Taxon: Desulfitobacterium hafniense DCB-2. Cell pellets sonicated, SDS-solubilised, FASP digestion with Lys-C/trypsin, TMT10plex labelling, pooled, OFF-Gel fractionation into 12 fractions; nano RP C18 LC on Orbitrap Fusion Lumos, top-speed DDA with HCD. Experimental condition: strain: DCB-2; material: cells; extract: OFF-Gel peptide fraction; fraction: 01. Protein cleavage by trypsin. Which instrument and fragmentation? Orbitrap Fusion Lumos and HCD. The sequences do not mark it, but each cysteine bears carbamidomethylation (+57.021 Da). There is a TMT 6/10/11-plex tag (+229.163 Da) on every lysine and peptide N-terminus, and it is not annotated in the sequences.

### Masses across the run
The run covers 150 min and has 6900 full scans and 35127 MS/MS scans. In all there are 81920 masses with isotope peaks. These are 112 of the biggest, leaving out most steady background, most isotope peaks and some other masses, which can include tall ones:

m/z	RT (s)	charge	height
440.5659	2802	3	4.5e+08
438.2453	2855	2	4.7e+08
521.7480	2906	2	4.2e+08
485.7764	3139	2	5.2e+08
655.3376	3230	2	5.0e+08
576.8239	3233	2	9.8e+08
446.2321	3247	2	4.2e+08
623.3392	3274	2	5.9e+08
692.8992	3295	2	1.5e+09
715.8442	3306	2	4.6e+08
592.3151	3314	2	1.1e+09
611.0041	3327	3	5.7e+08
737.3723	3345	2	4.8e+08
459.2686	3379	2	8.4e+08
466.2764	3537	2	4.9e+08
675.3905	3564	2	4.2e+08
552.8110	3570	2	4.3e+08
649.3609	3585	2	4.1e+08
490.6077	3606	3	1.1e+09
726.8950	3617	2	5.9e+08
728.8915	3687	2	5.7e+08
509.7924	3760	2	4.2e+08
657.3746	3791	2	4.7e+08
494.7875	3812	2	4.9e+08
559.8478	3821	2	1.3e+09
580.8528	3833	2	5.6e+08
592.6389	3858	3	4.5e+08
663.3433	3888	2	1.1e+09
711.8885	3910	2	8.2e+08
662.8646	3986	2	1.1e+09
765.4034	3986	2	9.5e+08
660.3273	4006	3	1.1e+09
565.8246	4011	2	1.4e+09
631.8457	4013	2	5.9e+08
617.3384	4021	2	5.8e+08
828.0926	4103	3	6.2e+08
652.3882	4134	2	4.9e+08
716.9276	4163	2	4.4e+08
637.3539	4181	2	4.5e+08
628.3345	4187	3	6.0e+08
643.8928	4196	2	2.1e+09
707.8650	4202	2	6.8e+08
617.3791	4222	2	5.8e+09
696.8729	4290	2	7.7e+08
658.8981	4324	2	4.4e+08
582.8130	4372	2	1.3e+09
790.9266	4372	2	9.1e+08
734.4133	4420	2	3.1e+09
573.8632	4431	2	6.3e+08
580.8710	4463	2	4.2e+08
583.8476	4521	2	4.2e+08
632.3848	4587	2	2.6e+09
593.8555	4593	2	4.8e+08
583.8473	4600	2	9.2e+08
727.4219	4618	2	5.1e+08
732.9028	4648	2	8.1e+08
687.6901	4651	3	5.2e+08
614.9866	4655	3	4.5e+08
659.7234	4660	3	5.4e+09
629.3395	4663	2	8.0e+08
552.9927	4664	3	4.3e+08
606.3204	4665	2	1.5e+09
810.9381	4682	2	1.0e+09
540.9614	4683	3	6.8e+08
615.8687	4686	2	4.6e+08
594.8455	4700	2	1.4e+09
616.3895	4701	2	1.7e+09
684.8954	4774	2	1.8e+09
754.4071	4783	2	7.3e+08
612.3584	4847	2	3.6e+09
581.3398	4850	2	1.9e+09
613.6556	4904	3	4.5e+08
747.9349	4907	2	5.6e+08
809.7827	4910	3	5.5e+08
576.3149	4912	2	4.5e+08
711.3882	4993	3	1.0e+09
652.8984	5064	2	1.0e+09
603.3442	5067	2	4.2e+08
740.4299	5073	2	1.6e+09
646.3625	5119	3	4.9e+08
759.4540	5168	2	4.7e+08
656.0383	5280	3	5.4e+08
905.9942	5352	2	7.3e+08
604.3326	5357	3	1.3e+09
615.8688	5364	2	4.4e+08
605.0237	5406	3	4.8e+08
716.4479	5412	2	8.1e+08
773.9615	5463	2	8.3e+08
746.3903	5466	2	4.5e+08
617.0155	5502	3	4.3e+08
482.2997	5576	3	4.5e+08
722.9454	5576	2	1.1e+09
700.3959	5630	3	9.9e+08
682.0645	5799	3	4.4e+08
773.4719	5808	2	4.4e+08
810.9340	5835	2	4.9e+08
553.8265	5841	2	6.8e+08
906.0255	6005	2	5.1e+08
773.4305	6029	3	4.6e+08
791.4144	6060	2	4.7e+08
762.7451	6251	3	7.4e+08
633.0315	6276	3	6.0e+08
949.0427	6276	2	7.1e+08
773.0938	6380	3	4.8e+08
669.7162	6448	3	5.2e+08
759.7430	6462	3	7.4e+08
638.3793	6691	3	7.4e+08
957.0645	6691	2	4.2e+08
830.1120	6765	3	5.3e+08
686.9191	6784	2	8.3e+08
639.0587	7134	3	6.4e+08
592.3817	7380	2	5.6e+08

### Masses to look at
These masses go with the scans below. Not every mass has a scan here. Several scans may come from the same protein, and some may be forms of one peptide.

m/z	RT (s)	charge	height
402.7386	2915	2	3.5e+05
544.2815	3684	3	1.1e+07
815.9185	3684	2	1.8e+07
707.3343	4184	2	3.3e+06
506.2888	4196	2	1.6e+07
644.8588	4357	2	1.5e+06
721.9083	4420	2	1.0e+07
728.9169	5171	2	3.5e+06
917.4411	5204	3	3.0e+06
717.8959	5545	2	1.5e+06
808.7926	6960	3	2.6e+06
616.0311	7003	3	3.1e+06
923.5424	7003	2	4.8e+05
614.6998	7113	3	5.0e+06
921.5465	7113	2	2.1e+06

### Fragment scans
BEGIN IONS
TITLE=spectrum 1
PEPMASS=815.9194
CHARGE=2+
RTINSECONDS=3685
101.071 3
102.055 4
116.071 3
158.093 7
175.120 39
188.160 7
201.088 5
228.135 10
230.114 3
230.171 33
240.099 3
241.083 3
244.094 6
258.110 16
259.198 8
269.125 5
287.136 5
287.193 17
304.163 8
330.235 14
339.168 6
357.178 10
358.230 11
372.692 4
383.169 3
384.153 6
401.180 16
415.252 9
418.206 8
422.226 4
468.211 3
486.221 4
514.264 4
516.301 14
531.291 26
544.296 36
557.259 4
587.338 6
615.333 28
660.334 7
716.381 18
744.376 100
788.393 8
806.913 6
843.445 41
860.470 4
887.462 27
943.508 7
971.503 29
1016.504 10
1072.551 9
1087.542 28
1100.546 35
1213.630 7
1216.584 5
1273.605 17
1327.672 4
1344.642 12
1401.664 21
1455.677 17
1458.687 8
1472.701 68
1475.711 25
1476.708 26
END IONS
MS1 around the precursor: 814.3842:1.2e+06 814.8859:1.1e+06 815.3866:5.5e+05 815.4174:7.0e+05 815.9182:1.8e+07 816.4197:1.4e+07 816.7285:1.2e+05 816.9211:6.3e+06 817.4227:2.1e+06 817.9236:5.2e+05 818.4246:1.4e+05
Call: GAGEAEVQEINER (firm, 99%)
Marked peaks:
| m/z | ion |
|---|---|
| 101.071 | Q immonium |
| 102.055 | E immonium |
| 158.093 | y1-NH3 |
| 175.120 | y1 |
| 201.088 | internal EA |
| 228.135 | internal VQ |
| 230.114 | internal QE-CO |
| 230.171 | whole tag |
| 240.099 | internal QE-H2O |
| 244.094 | internal NE |
| 258.110 | internal QE |
| 259.198 | a1 |
| 287.136 | y2-NH3 |
| 287.193 | b1 |
| 304.163 | y2 |
| 330.235 | a2 |
| 339.168 | internal EVQ-H2O |
| 357.178 | internal EVQ |
| 358.230 | b2 |
| 401.180 | y3-NH3 |
| 415.252 | b3 |
| 418.206 | y3 |
| 486.221 | internal EVQE |
| 514.264 | y4-NH3 |
| 516.301 | a4 |
| 531.291 | y4 |
| 544.296 | b4 |
| 587.338 | a5 |
| 615.333 | b5 |
| 660.334 | y5 |
| 716.381 | a6 |
| 744.376 | b6 |
| 788.393 | y6 |
| 806.913 | precursor-H2O++ |
| 843.445 | b7 |
| 887.462 | y7 |
| 943.508 | a8 |
| 971.503 | b8 |
| 1016.504 | y8 |
| 1072.551 | a9 |
| 1087.542 | y9 |
| 1100.546 | b9 |
| 1213.630 | b10 |
| 1216.584 | y10 |
| 1273.605 | y11 |
| 1327.672 | b11 |
| 1344.642 | y12 |

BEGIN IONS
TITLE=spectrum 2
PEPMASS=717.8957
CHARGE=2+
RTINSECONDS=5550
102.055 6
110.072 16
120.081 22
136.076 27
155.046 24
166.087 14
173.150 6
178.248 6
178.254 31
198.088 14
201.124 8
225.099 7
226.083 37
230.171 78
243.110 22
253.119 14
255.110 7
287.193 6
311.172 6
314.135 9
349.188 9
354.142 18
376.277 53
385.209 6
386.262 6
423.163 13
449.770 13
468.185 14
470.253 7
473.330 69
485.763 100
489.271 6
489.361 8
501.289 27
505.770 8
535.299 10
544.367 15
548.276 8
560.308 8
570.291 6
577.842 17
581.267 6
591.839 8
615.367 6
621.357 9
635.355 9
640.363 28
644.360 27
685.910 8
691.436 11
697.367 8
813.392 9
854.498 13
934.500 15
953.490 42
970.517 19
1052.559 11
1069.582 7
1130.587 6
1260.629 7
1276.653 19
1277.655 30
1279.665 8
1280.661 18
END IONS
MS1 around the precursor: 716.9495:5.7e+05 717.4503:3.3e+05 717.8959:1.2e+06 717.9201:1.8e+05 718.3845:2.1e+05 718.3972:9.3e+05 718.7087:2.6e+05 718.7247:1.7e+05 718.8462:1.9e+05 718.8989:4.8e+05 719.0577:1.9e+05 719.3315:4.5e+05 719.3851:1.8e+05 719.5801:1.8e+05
Call: GVDRPTDVLSF (firm, 99%)
Marked peaks:
| m/z | ion |
|---|---|
| 120.081 | F immonium |
| 166.087 | y1 |
| 230.171 | whole tag |
| 253.119 | y2 |
| 287.193 | b1 |
| 314.135 | internal PTD |
| 386.262 | b2 |
| 485.763 | b7++ |
| 501.289 | b3 |
| 535.299 | b8++ |
| 591.839 | b9++ |
| 635.355 | b10++ |
| 640.363 | b4-NH3 |
| 934.500 | y8 |
| 953.490 | b7-NH3 |
| 970.517 | b7 |
| 1052.559 | b8-NH3 |
| 1069.582 | b8 |
| 1130.587 | y10-H2O |

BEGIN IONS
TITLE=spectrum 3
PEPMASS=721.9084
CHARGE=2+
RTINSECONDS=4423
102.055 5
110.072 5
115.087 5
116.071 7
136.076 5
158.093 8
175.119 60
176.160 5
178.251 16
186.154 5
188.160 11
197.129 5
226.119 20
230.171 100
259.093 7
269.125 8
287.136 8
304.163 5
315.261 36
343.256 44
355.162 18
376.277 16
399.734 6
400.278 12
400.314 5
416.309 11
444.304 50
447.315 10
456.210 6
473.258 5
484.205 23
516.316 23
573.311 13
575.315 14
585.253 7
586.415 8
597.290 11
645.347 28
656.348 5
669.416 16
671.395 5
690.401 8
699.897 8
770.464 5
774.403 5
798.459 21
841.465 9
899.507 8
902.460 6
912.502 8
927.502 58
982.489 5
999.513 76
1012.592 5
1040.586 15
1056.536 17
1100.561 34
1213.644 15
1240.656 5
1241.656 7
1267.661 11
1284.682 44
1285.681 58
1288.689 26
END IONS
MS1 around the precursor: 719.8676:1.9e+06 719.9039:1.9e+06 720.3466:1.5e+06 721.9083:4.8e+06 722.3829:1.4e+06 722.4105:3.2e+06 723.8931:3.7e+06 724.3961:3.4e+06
Call: LTPQEEIVER (firm, 99%)
Marked peaks:
| m/z | ion |
|---|---|
| 102.055 | E immonium |
| 158.093 | y1-NH3 |
| 175.119 | y1 |
| 226.119 | internal PQ |
| 230.171 | whole tag |
| 259.093 | internal EE |
| 287.136 | y2-NH3 |
| 304.163 | y2 |
| 315.261 | a1 |
| 343.256 | b1 |
| 355.162 | internal PQE |
| 416.309 | a2 |
| 444.304 | b2 |
| 456.210 | internal TPQE |
| 484.205 | internal PQEE |
| 516.316 | y4 |
| 597.290 | internal PQEEI |
| 669.416 | b4 |
| 770.464 | a5 |
| 774.403 | y6 |
| 798.459 | b5 |
| 899.507 | a6 |
| 902.460 | y7 |
| 927.502 | b6 |
| 982.489 | y8-NH3 |
| 999.513 | y8 |
| 1012.592 | a7 |
| 1040.586 | b7 |
| 1100.561 | y9 |

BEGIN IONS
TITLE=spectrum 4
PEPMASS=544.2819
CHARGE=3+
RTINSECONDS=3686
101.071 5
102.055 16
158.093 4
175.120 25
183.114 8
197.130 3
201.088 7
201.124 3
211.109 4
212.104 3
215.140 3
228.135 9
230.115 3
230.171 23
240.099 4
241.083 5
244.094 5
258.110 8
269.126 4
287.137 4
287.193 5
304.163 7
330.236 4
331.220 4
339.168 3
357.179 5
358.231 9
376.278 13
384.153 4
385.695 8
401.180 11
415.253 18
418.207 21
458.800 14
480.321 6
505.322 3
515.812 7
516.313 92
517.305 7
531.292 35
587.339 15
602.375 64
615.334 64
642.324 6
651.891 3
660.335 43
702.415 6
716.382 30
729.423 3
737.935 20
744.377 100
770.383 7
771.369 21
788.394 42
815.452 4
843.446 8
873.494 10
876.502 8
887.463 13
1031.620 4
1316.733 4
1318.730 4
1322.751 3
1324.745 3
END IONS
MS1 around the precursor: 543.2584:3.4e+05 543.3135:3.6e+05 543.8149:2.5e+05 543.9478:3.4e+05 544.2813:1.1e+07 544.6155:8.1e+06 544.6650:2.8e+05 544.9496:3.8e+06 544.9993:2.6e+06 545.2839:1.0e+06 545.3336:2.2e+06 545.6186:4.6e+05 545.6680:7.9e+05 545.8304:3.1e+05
The same neutral mass as scan 1, in a different charge state and at about the same time. Shared peaks include scan 1's b7, y1, y2, y3, y4, y5, y6 and y7.
Call: GAGEAEVQEINER (firm, 99%)
Marked peaks:
| m/z | ion |
|---|---|
| 101.071 | Q immonium |
| 102.055 | E immonium |
| 158.093 | y1-NH3 |
| 175.120 | y1 |
| 201.088 | internal EA |
| 228.135 | internal VQ |
| 230.115 | internal QE-CO |
| 230.171 | whole tag |
| 240.099 | internal QE-H2O |
| 244.094 | internal NE |
| 258.110 | internal QE |
| 287.137 | y2-NH3 |
| 287.193 | b1 |
| 304.163 | y2 |
| 330.236 | a2 |
| 339.168 | internal EVQ-H2O |
| 357.179 | internal EVQ |
| 358.231 | b2 |
| 385.695 | y6-H2O++ |
| 401.180 | y3-NH3 |
| 415.253 | b3 |
| 418.207 | y3 |
| 531.292 | y4 |
| 587.339 | a5 |
| 615.334 | b5 |
| 642.324 | y5-H2O |
| 660.335 | y5 |
| 716.382 | a6 |
| 744.377 | b6 |
| 770.383 | y6-H2O |
| 771.369 | y6-NH3 |
| 788.394 | y6 |
| 815.452 | a7 |
| 843.446 | b7 |
| 887.463 | y7 |

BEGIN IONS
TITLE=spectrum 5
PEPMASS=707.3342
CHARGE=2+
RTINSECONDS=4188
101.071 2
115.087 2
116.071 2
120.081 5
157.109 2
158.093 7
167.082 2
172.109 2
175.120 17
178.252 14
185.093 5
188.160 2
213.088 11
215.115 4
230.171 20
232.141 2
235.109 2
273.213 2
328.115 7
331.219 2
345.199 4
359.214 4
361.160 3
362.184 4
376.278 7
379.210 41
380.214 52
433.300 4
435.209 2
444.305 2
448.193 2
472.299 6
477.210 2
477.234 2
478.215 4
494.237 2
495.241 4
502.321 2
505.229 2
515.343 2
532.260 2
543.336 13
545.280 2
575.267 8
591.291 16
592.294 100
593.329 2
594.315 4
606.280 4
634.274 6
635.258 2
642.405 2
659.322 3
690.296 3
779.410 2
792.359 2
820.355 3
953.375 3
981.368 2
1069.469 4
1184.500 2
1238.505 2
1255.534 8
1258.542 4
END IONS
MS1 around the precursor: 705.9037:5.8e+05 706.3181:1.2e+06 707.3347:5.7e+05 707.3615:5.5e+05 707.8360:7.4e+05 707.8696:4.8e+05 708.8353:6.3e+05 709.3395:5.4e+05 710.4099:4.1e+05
Call: unassigned

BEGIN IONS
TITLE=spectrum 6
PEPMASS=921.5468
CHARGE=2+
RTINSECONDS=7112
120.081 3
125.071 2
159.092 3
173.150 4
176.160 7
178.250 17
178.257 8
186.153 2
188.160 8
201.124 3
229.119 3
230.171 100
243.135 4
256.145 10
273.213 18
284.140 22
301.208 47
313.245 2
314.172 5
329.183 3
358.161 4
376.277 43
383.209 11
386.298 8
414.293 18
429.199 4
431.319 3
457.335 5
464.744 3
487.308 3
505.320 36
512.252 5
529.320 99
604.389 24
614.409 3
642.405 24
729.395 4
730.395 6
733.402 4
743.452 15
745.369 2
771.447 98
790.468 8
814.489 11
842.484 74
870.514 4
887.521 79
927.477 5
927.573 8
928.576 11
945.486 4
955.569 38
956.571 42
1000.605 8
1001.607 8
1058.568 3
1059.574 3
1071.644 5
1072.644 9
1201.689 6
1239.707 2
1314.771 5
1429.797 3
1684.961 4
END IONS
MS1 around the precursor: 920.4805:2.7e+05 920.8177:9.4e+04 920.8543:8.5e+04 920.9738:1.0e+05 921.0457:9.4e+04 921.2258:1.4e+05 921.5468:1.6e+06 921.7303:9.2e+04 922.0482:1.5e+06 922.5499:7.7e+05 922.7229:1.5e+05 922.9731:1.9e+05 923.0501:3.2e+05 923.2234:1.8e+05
Call: ALDLEALPWVEK (firm, 99%)
Marked peaks:
| m/z | ion |
|---|---|
| 159.092 | W immonium |
| 201.124 | internal LD-CO |
| 229.119 | internal LD |
| 230.171 | whole tag |
| 243.135 | internal LE |
| 256.145 | internal PW-CO |
| 273.213 | a1 |
| 284.140 | internal PW |
| 301.208 | b1 |
| 314.172 | internal LEA |
| 358.161 | internal DLE |
| 376.277 | y1 |
| 383.209 | internal PWV |
| 386.298 | a2 |
| 414.293 | b2 |
| 429.199 | internal DLEA |
| 487.308 | y2-H2O |
| 505.320 | y2 |
| 512.252 | internal PWVE |
| 529.320 | b3 |
| 604.389 | y3 |
| 614.409 | a4 |
| 642.405 | b4 |
| 743.452 | a5 |
| 771.447 | b5 |
| 790.468 | y4 |
| 814.489 | a6 |
| 842.484 | b6 |
| 887.521 | y5 |
| 927.573 | a7 |
| 955.569 | b7 |
| 956.571 | b7 M+1 |
| 1000.605 | y6 |
| 1001.607 | y6 M+1 |
| 1071.644 | y7 |

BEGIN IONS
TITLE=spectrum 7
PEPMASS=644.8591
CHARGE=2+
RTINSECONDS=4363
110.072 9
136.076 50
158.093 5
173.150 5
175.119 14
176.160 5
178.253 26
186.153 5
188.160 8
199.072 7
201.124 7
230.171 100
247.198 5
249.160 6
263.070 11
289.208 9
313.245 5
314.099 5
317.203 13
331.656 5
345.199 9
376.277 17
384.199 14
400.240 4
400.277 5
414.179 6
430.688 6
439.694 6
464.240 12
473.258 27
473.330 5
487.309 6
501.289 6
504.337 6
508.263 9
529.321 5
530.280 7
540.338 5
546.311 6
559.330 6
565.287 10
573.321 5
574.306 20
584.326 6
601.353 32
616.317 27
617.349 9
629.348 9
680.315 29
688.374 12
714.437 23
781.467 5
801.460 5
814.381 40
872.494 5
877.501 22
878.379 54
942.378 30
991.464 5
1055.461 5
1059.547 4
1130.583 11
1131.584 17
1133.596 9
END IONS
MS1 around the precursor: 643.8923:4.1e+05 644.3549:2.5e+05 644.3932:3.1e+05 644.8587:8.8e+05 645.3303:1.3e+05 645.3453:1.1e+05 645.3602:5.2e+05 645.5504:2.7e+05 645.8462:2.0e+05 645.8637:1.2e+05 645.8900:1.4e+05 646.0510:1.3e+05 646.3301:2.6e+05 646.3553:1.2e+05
Call: SLEELAQNR (good, 90%)
Marked peaks:
| m/z | ion |
|---|---|
| 158.093 | y1-NH3 |
| 175.119 | y1 |
| 230.171 | whole tag |
| 289.208 | a1 |
| 317.203 | b1 |
| 559.330 | b3 |
| 688.374 | b4 |
| 801.460 | b5 |
| 872.494 | b6 |

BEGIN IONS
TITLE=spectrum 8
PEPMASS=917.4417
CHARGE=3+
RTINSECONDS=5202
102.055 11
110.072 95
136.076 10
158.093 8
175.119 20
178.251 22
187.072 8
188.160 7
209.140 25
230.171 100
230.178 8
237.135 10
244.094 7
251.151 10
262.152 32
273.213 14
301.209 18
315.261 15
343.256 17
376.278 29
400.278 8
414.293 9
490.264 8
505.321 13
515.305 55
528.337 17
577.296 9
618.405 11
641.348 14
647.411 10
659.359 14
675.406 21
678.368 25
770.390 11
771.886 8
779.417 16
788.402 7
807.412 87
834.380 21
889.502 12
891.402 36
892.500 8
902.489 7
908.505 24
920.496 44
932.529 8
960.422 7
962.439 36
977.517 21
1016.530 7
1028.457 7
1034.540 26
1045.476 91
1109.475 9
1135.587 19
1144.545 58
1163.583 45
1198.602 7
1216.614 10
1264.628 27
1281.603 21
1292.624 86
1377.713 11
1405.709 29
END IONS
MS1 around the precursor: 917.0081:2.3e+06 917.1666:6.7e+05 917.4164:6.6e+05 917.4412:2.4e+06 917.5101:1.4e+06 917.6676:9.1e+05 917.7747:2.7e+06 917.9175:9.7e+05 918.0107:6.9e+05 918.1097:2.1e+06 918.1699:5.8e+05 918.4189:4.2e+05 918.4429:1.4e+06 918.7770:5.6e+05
Call: IGDYEIGGEEIHVM(+15.99)AGPCSVESR (firm, 99%)
Marked peaks:
| m/z | ion |
|---|---|
| 102.055 | E immonium |
| 110.072 | H immonium |
| 136.076 | Y immonium |
| 158.093 | y1-NH3 |
| 175.119 | y1 |
| 187.072 | internal GE |
| 209.140 | internal HV-CO |
| 230.171 | whole tag |
| 237.135 | internal HV |
| 244.094 | internal GGE |
| 251.151 | internal IH |
| 262.152 | y2 |
| 315.261 | a1 |
| 343.256 | b1 |
| 400.278 | b2 |
| 490.264 | y4 |
| 515.305 | b3 |
| 577.296 | y5 |
| 678.368 | b4 |
| 771.886 | b12++ |
| 779.417 | a5 |
| 807.412 | b5 |
| 834.380 | y7 |
| 891.402 | y8 |
| 892.500 | a6 |
| 902.489 | b6-H2O |
| 920.496 | b6 |
| 962.439 | y9 |
| 977.517 | b7 |
| 1016.530 | b8-H2O |
| 1028.457 | y19-NH3++ |
| 1034.540 | b8 |
| 1045.476 | y10-CH4SO |
| 1109.475 | y10 |
| 1135.587 | a9 |
| 1144.545 | y11-CH4SO |
| 1163.583 | b9 |
| 1264.628 | a10 |
| 1281.603 | y12-CH4SO |
| 1292.624 | b10 |
| 1377.713 | a11 |
| 1405.709 | b11 |

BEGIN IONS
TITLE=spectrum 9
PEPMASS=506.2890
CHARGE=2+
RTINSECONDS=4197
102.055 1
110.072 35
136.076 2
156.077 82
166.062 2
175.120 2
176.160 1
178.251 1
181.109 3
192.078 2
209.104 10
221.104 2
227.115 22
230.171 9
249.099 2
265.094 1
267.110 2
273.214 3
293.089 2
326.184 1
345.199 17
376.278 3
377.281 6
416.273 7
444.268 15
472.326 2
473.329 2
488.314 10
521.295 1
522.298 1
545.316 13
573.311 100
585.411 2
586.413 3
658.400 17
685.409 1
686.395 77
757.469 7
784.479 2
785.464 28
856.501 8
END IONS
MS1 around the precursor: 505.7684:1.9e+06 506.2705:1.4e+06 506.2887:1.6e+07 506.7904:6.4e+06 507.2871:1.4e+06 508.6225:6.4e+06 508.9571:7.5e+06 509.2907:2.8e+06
Call: DVELVAH (firm, 99%)
Marked peaks:
| m/z | ion |
|---|---|
| 102.055 | E immonium |
| 110.072 | H immonium |
| 156.077 | y1 |
| 209.104 | y2-H2O |
| 227.115 | y2 |
| 230.171 | whole tag |
| 326.184 | y3 |
| 345.199 | b1 |
| 416.273 | a2 |
| 444.268 | b2 |
| 545.316 | a3 |
| 573.311 | b3 |
| 658.400 | a4 |
| 686.395 | b4 |
| 757.469 | a5 |
| 785.464 | b5 |
| 856.501 | b6 |

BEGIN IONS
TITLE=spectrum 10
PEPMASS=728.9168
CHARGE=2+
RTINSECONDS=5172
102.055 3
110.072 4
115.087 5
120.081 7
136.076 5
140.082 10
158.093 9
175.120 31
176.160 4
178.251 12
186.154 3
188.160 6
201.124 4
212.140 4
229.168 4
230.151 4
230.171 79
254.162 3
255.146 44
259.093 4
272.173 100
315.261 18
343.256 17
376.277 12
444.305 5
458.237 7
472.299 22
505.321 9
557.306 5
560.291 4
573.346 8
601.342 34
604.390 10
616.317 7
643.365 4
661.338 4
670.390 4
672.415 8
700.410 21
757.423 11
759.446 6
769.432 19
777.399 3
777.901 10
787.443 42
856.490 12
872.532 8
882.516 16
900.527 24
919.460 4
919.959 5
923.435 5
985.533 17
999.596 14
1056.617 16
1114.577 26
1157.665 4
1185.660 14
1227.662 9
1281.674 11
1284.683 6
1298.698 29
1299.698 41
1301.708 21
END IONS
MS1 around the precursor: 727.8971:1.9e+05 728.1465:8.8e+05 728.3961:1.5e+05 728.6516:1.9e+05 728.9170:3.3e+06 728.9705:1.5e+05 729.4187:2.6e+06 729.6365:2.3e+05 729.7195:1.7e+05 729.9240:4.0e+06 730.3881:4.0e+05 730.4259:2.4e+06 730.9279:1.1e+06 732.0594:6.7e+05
Call: IEEVSLVGEPR (firm, 99%)
Marked peaks:
| m/z | ion |
|---|---|
| 102.055 | E immonium |
| 158.093 | y1-NH3 |
| 175.120 | y1 |
| 201.124 | internal SL |
| 230.171 | whole tag |
| 254.162 | y2-H2O |
| 255.146 | y2-NH3 |
| 259.093 | internal EE |
| 272.173 | y2 |
| 315.261 | a1 |
| 343.256 | b1 |
| 444.305 | a2 |
| 458.237 | y4 |
| 472.299 | b2 |
| 557.306 | y5 |
| 573.346 | a3 |
| 601.342 | b3 |
| 670.390 | y6 |
| 672.415 | a4 |
| 700.410 | b4 |
| 757.423 | y7 |
| 759.446 | a5 |
| 769.432 | b5-H2O |
| 787.443 | b5 |
| 856.490 | y8 |
| 872.532 | a6 |
| 882.516 | b6-H2O |
| 900.527 | b6 |
| 985.533 | y9 |
| 999.596 | b7 |
| 1056.617 | b8 |
| 1114.577 | y10 |
| 1157.665 | a9 |
| 1185.660 | b9 |

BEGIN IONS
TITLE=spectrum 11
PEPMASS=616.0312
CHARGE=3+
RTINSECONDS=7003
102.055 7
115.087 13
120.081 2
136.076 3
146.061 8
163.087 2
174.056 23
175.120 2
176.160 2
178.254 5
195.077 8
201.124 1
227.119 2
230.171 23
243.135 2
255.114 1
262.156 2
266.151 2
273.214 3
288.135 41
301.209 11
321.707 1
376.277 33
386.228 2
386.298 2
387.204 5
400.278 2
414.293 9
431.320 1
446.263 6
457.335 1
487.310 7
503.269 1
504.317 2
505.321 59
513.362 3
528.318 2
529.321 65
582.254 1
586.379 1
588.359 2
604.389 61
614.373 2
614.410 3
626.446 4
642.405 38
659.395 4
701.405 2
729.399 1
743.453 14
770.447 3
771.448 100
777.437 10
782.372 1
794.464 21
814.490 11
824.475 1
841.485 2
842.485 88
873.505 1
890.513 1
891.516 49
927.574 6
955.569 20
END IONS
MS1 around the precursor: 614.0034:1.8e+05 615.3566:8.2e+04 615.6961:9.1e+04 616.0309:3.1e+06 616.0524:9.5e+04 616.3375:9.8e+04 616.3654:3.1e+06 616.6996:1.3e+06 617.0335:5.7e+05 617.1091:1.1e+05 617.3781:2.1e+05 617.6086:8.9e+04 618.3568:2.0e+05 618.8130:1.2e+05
Against scan 6, this peptide measures about 3.99 Da heavier. Recurring here: scan 6's b3, b4, b5, b6, b7, y1, y2 and y3. Moved by the same mass: scan 6's y4 to 794.464, y5 to 891.516.
Call: ALDLEALPW(+3.99)VEK (good, 90%)
Marked peaks:
| m/z | ion |
|---|---|
| 102.055 | E immonium |
| 230.171 | whole tag |
| 243.135 | internal LE |
| 273.214 | a1 |
| 288.135 | internal PW(+3.99) |
| 301.209 | b1 |
| 376.277 | y1 |
| 386.298 | a2 |
| 387.204 | internal PW(+3.99)V |
| 414.293 | b2 |
| 446.263 | y5++ |
| 487.310 | y2-H2O |
| 505.321 | y2 |
| 529.321 | b3 |
| 586.379 | y3-H2O |
| 604.389 | y3 |
| 614.410 | a4 |
| 642.405 | b4 |
| 743.453 | a5 |
| 771.448 | b5 |
| 777.437 | y4-NH3 |
| 794.464 | y4 |
| 814.490 | a6 |
| 824.475 | b6-H2O |
| 842.485 | b6 |
| 873.505 | y5-H2O |
| 891.516 | y5 |
| 927.574 | a7 |
| 955.569 | b7 |

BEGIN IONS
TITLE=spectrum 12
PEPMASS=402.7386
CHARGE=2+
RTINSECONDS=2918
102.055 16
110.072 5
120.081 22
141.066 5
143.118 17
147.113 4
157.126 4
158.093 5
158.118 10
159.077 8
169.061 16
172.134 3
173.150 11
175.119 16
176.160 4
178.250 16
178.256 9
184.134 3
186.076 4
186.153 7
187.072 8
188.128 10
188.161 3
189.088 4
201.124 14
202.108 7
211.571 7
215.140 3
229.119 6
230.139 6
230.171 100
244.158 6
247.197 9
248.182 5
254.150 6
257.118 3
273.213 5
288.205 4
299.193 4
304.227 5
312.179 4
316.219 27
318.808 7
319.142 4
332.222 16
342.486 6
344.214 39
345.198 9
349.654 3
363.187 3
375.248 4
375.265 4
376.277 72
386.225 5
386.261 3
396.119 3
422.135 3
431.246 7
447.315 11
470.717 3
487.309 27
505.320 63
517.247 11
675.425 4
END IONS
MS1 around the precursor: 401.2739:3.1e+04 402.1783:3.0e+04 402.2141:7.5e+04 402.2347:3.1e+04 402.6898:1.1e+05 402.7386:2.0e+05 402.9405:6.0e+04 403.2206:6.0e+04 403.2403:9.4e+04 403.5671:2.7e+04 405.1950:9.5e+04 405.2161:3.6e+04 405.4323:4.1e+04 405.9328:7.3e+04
Call: no confident match

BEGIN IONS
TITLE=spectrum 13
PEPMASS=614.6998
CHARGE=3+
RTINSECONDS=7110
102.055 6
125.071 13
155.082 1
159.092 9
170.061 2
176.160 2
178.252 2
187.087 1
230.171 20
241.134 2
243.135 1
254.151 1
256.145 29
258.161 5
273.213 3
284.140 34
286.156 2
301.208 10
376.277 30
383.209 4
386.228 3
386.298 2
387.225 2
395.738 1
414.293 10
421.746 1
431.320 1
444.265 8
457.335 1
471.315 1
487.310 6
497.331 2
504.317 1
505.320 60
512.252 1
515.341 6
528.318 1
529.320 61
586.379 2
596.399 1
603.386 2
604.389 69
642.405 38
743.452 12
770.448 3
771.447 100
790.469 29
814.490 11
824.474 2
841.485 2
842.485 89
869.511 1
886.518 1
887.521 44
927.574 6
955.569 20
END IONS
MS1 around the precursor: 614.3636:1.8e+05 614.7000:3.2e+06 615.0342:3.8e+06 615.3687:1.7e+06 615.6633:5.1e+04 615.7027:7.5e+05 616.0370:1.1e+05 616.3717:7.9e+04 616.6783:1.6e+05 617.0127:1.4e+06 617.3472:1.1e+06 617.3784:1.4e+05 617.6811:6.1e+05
The same neutral mass as scan 6, in a different charge state and at about the same time. Shared peaks include scan 6's b5, b6, b7, y1, y2, y3, y4 and y5.
Call: ALDLEALPWVEK (firm, 99%)
Marked peaks:
| m/z | ion |
|---|---|
| 102.055 | E immonium |
| 159.092 | W immonium |
| 230.171 | whole tag |
| 243.135 | internal LE |
| 256.145 | internal PW-CO |
| 258.161 | internal WV-CO |
| 273.213 | a1 |
| 284.140 | internal PW |
| 286.156 | internal WV |
| 301.208 | b1 |
| 376.277 | y1 |
| 383.209 | internal PWV |
| 386.298 | a2 |
| 387.225 | y4-NH3++ |
| 395.738 | y4++ |
| 414.293 | b2 |
| 444.265 | y5++ |
| 487.310 | y2-H2O |
| 505.320 | y2 |
| 512.252 | internal PWVE |
| 529.320 | b3 |
| 586.379 | y3-H2O |
| 604.389 | y3 |
| 642.405 | b4 |
| 743.452 | a5 |
| 771.447 | b5 |
| 790.469 | y4 |
| 814.490 | a6 |
| 824.474 | b6-H2O |
| 842.485 | b6 |
| 869.511 | y5-H2O |
| 887.521 | y5 |
| 927.574 | a7 |
| 955.569 | b7 |

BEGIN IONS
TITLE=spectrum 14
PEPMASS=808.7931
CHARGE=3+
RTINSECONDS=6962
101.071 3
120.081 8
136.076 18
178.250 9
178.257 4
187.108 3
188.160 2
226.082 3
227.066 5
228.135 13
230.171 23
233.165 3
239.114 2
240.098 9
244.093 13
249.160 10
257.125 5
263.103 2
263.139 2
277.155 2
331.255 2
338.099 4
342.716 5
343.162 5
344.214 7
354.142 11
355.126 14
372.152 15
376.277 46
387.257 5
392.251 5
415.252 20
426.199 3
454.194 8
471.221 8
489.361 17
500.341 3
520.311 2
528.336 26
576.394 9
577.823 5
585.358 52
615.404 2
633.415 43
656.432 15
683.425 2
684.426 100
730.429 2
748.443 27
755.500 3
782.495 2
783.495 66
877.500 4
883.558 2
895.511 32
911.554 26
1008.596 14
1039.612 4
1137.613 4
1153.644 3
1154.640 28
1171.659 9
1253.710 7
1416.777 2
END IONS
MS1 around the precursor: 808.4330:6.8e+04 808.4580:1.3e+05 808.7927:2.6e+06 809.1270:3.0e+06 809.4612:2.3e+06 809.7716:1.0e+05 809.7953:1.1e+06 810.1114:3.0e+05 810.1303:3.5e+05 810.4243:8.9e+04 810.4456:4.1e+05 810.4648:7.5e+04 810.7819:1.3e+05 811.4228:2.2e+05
Call: NAIGVVQQDVYLFDGSIK (firm, 99%)
Marked peaks:
| m/z | ion |
|---|---|
| 101.071 | Q immonium |
| 120.081 | F immonium |
| 136.076 | Y immonium |
| 228.135 | internal VQ |
| 230.171 | whole tag |
| 244.093 | internal QD |
| 249.160 | internal YL-CO |
| 257.125 | internal QQ |
| 263.103 | internal FD |
| 263.139 | internal VY |
| 277.155 | internal YL |
| 343.162 | internal QDV |
| 344.214 | b1 |
| 372.152 | internal QQD |
| 376.277 | y1 |
| 387.257 | a2 |
| 415.252 | b2 |
| 471.221 | internal VQQD |
| 489.361 | y2 |
| 500.341 | a3 |
| 528.336 | b3 |
| 576.394 | y3 |
| 577.823 | y8-NH3++ |
| 585.358 | b4 |
| 615.404 | y4-H2O |
| 633.415 | y4 |
| 656.432 | a5 |
| 684.426 | b5 |
| 730.429 | y5-H2O |
| 748.443 | y5 |
| 755.500 | a6 |
| 783.495 | b6 |
| 877.500 | y6-H2O |
| 883.558 | a7 |
| 895.511 | y6 |
| 911.554 | b7 |
| 1008.596 | y7 |
| 1039.612 | b8 |
| 1137.613 | b9-NH3 |
| 1153.644 | y8-H2O |
| 1154.640 | b9 |
| 1171.659 | y8 |
| 1253.710 | b10 |
| 1416.777 | b11 |

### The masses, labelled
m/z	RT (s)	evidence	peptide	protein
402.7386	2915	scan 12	no label	-
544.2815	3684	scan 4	GAGEAEVQEINER	Phospho-2-dehydro-3-deoxyheptonate aldolase (B8FPI0)
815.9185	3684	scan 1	GAGEAEVQEINER	Phospho-2-dehydro-3-deoxyheptonate aldolase (B8FPI0)
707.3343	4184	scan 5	no label	-
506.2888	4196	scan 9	DVELVAH	Phospho-2-dehydro-3-deoxyheptonate aldolase (B8FPI0)
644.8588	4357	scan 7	SLEELAQNR	ABC transporter related (B8FUE1)
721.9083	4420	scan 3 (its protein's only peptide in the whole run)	LTPQEEIVER	rqcH (rests on one peptide)
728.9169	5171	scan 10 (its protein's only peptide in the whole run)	IEEVSLVGEPR	4Fe-4S ferredoxin-type domain-containing protein (B8FX06) (rests on one peptide)
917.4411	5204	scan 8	IGDYEIGGEEIHVM(+15.99)AGPCSVESR	Phospho-2-dehydro-3-deoxyheptonate aldolase (B8FPI0)
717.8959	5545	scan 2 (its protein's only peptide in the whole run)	GVDRPTDVLSF	ybeY (rests on one peptide)
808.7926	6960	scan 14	NAIGVVQQDVYLFDGSIK	ABC transporter related (B8FUE1)
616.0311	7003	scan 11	ALDLEALPW(+3.99)VEK	Phospho-2-dehydro-3-deoxyheptonate aldolase (B8FPI0)
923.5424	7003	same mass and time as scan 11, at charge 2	ALDLEALPW(+3.99)VEK	Phospho-2-dehydro-3-deoxyheptonate aldolase (B8FPI0)
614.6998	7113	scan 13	ALDLEALPWVEK	Phospho-2-dehydro-3-deoxyheptonate aldolase (B8FPI0)
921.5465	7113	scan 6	ALDLEALPWVEK	Phospho-2-dehydro-3-deoxyheptonate aldolase (B8FPI0)

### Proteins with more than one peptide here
- Scans 1, 4, 6, 8, 9, 11 and 13: 4 peptides of Phospho-2-dehydro-3-deoxyheptonate aldolase (Dhaf_3394, B8FPI0). These scans cover residues 8-20, 50-61, 85-107 and 170-176 of its 342 residues.
- Scans 7 and 14: 2 peptides of ABC transporter related (Dhaf_2528, B8FUE1). These scans cover residues 413-430 and 517-525 of its 580 residues.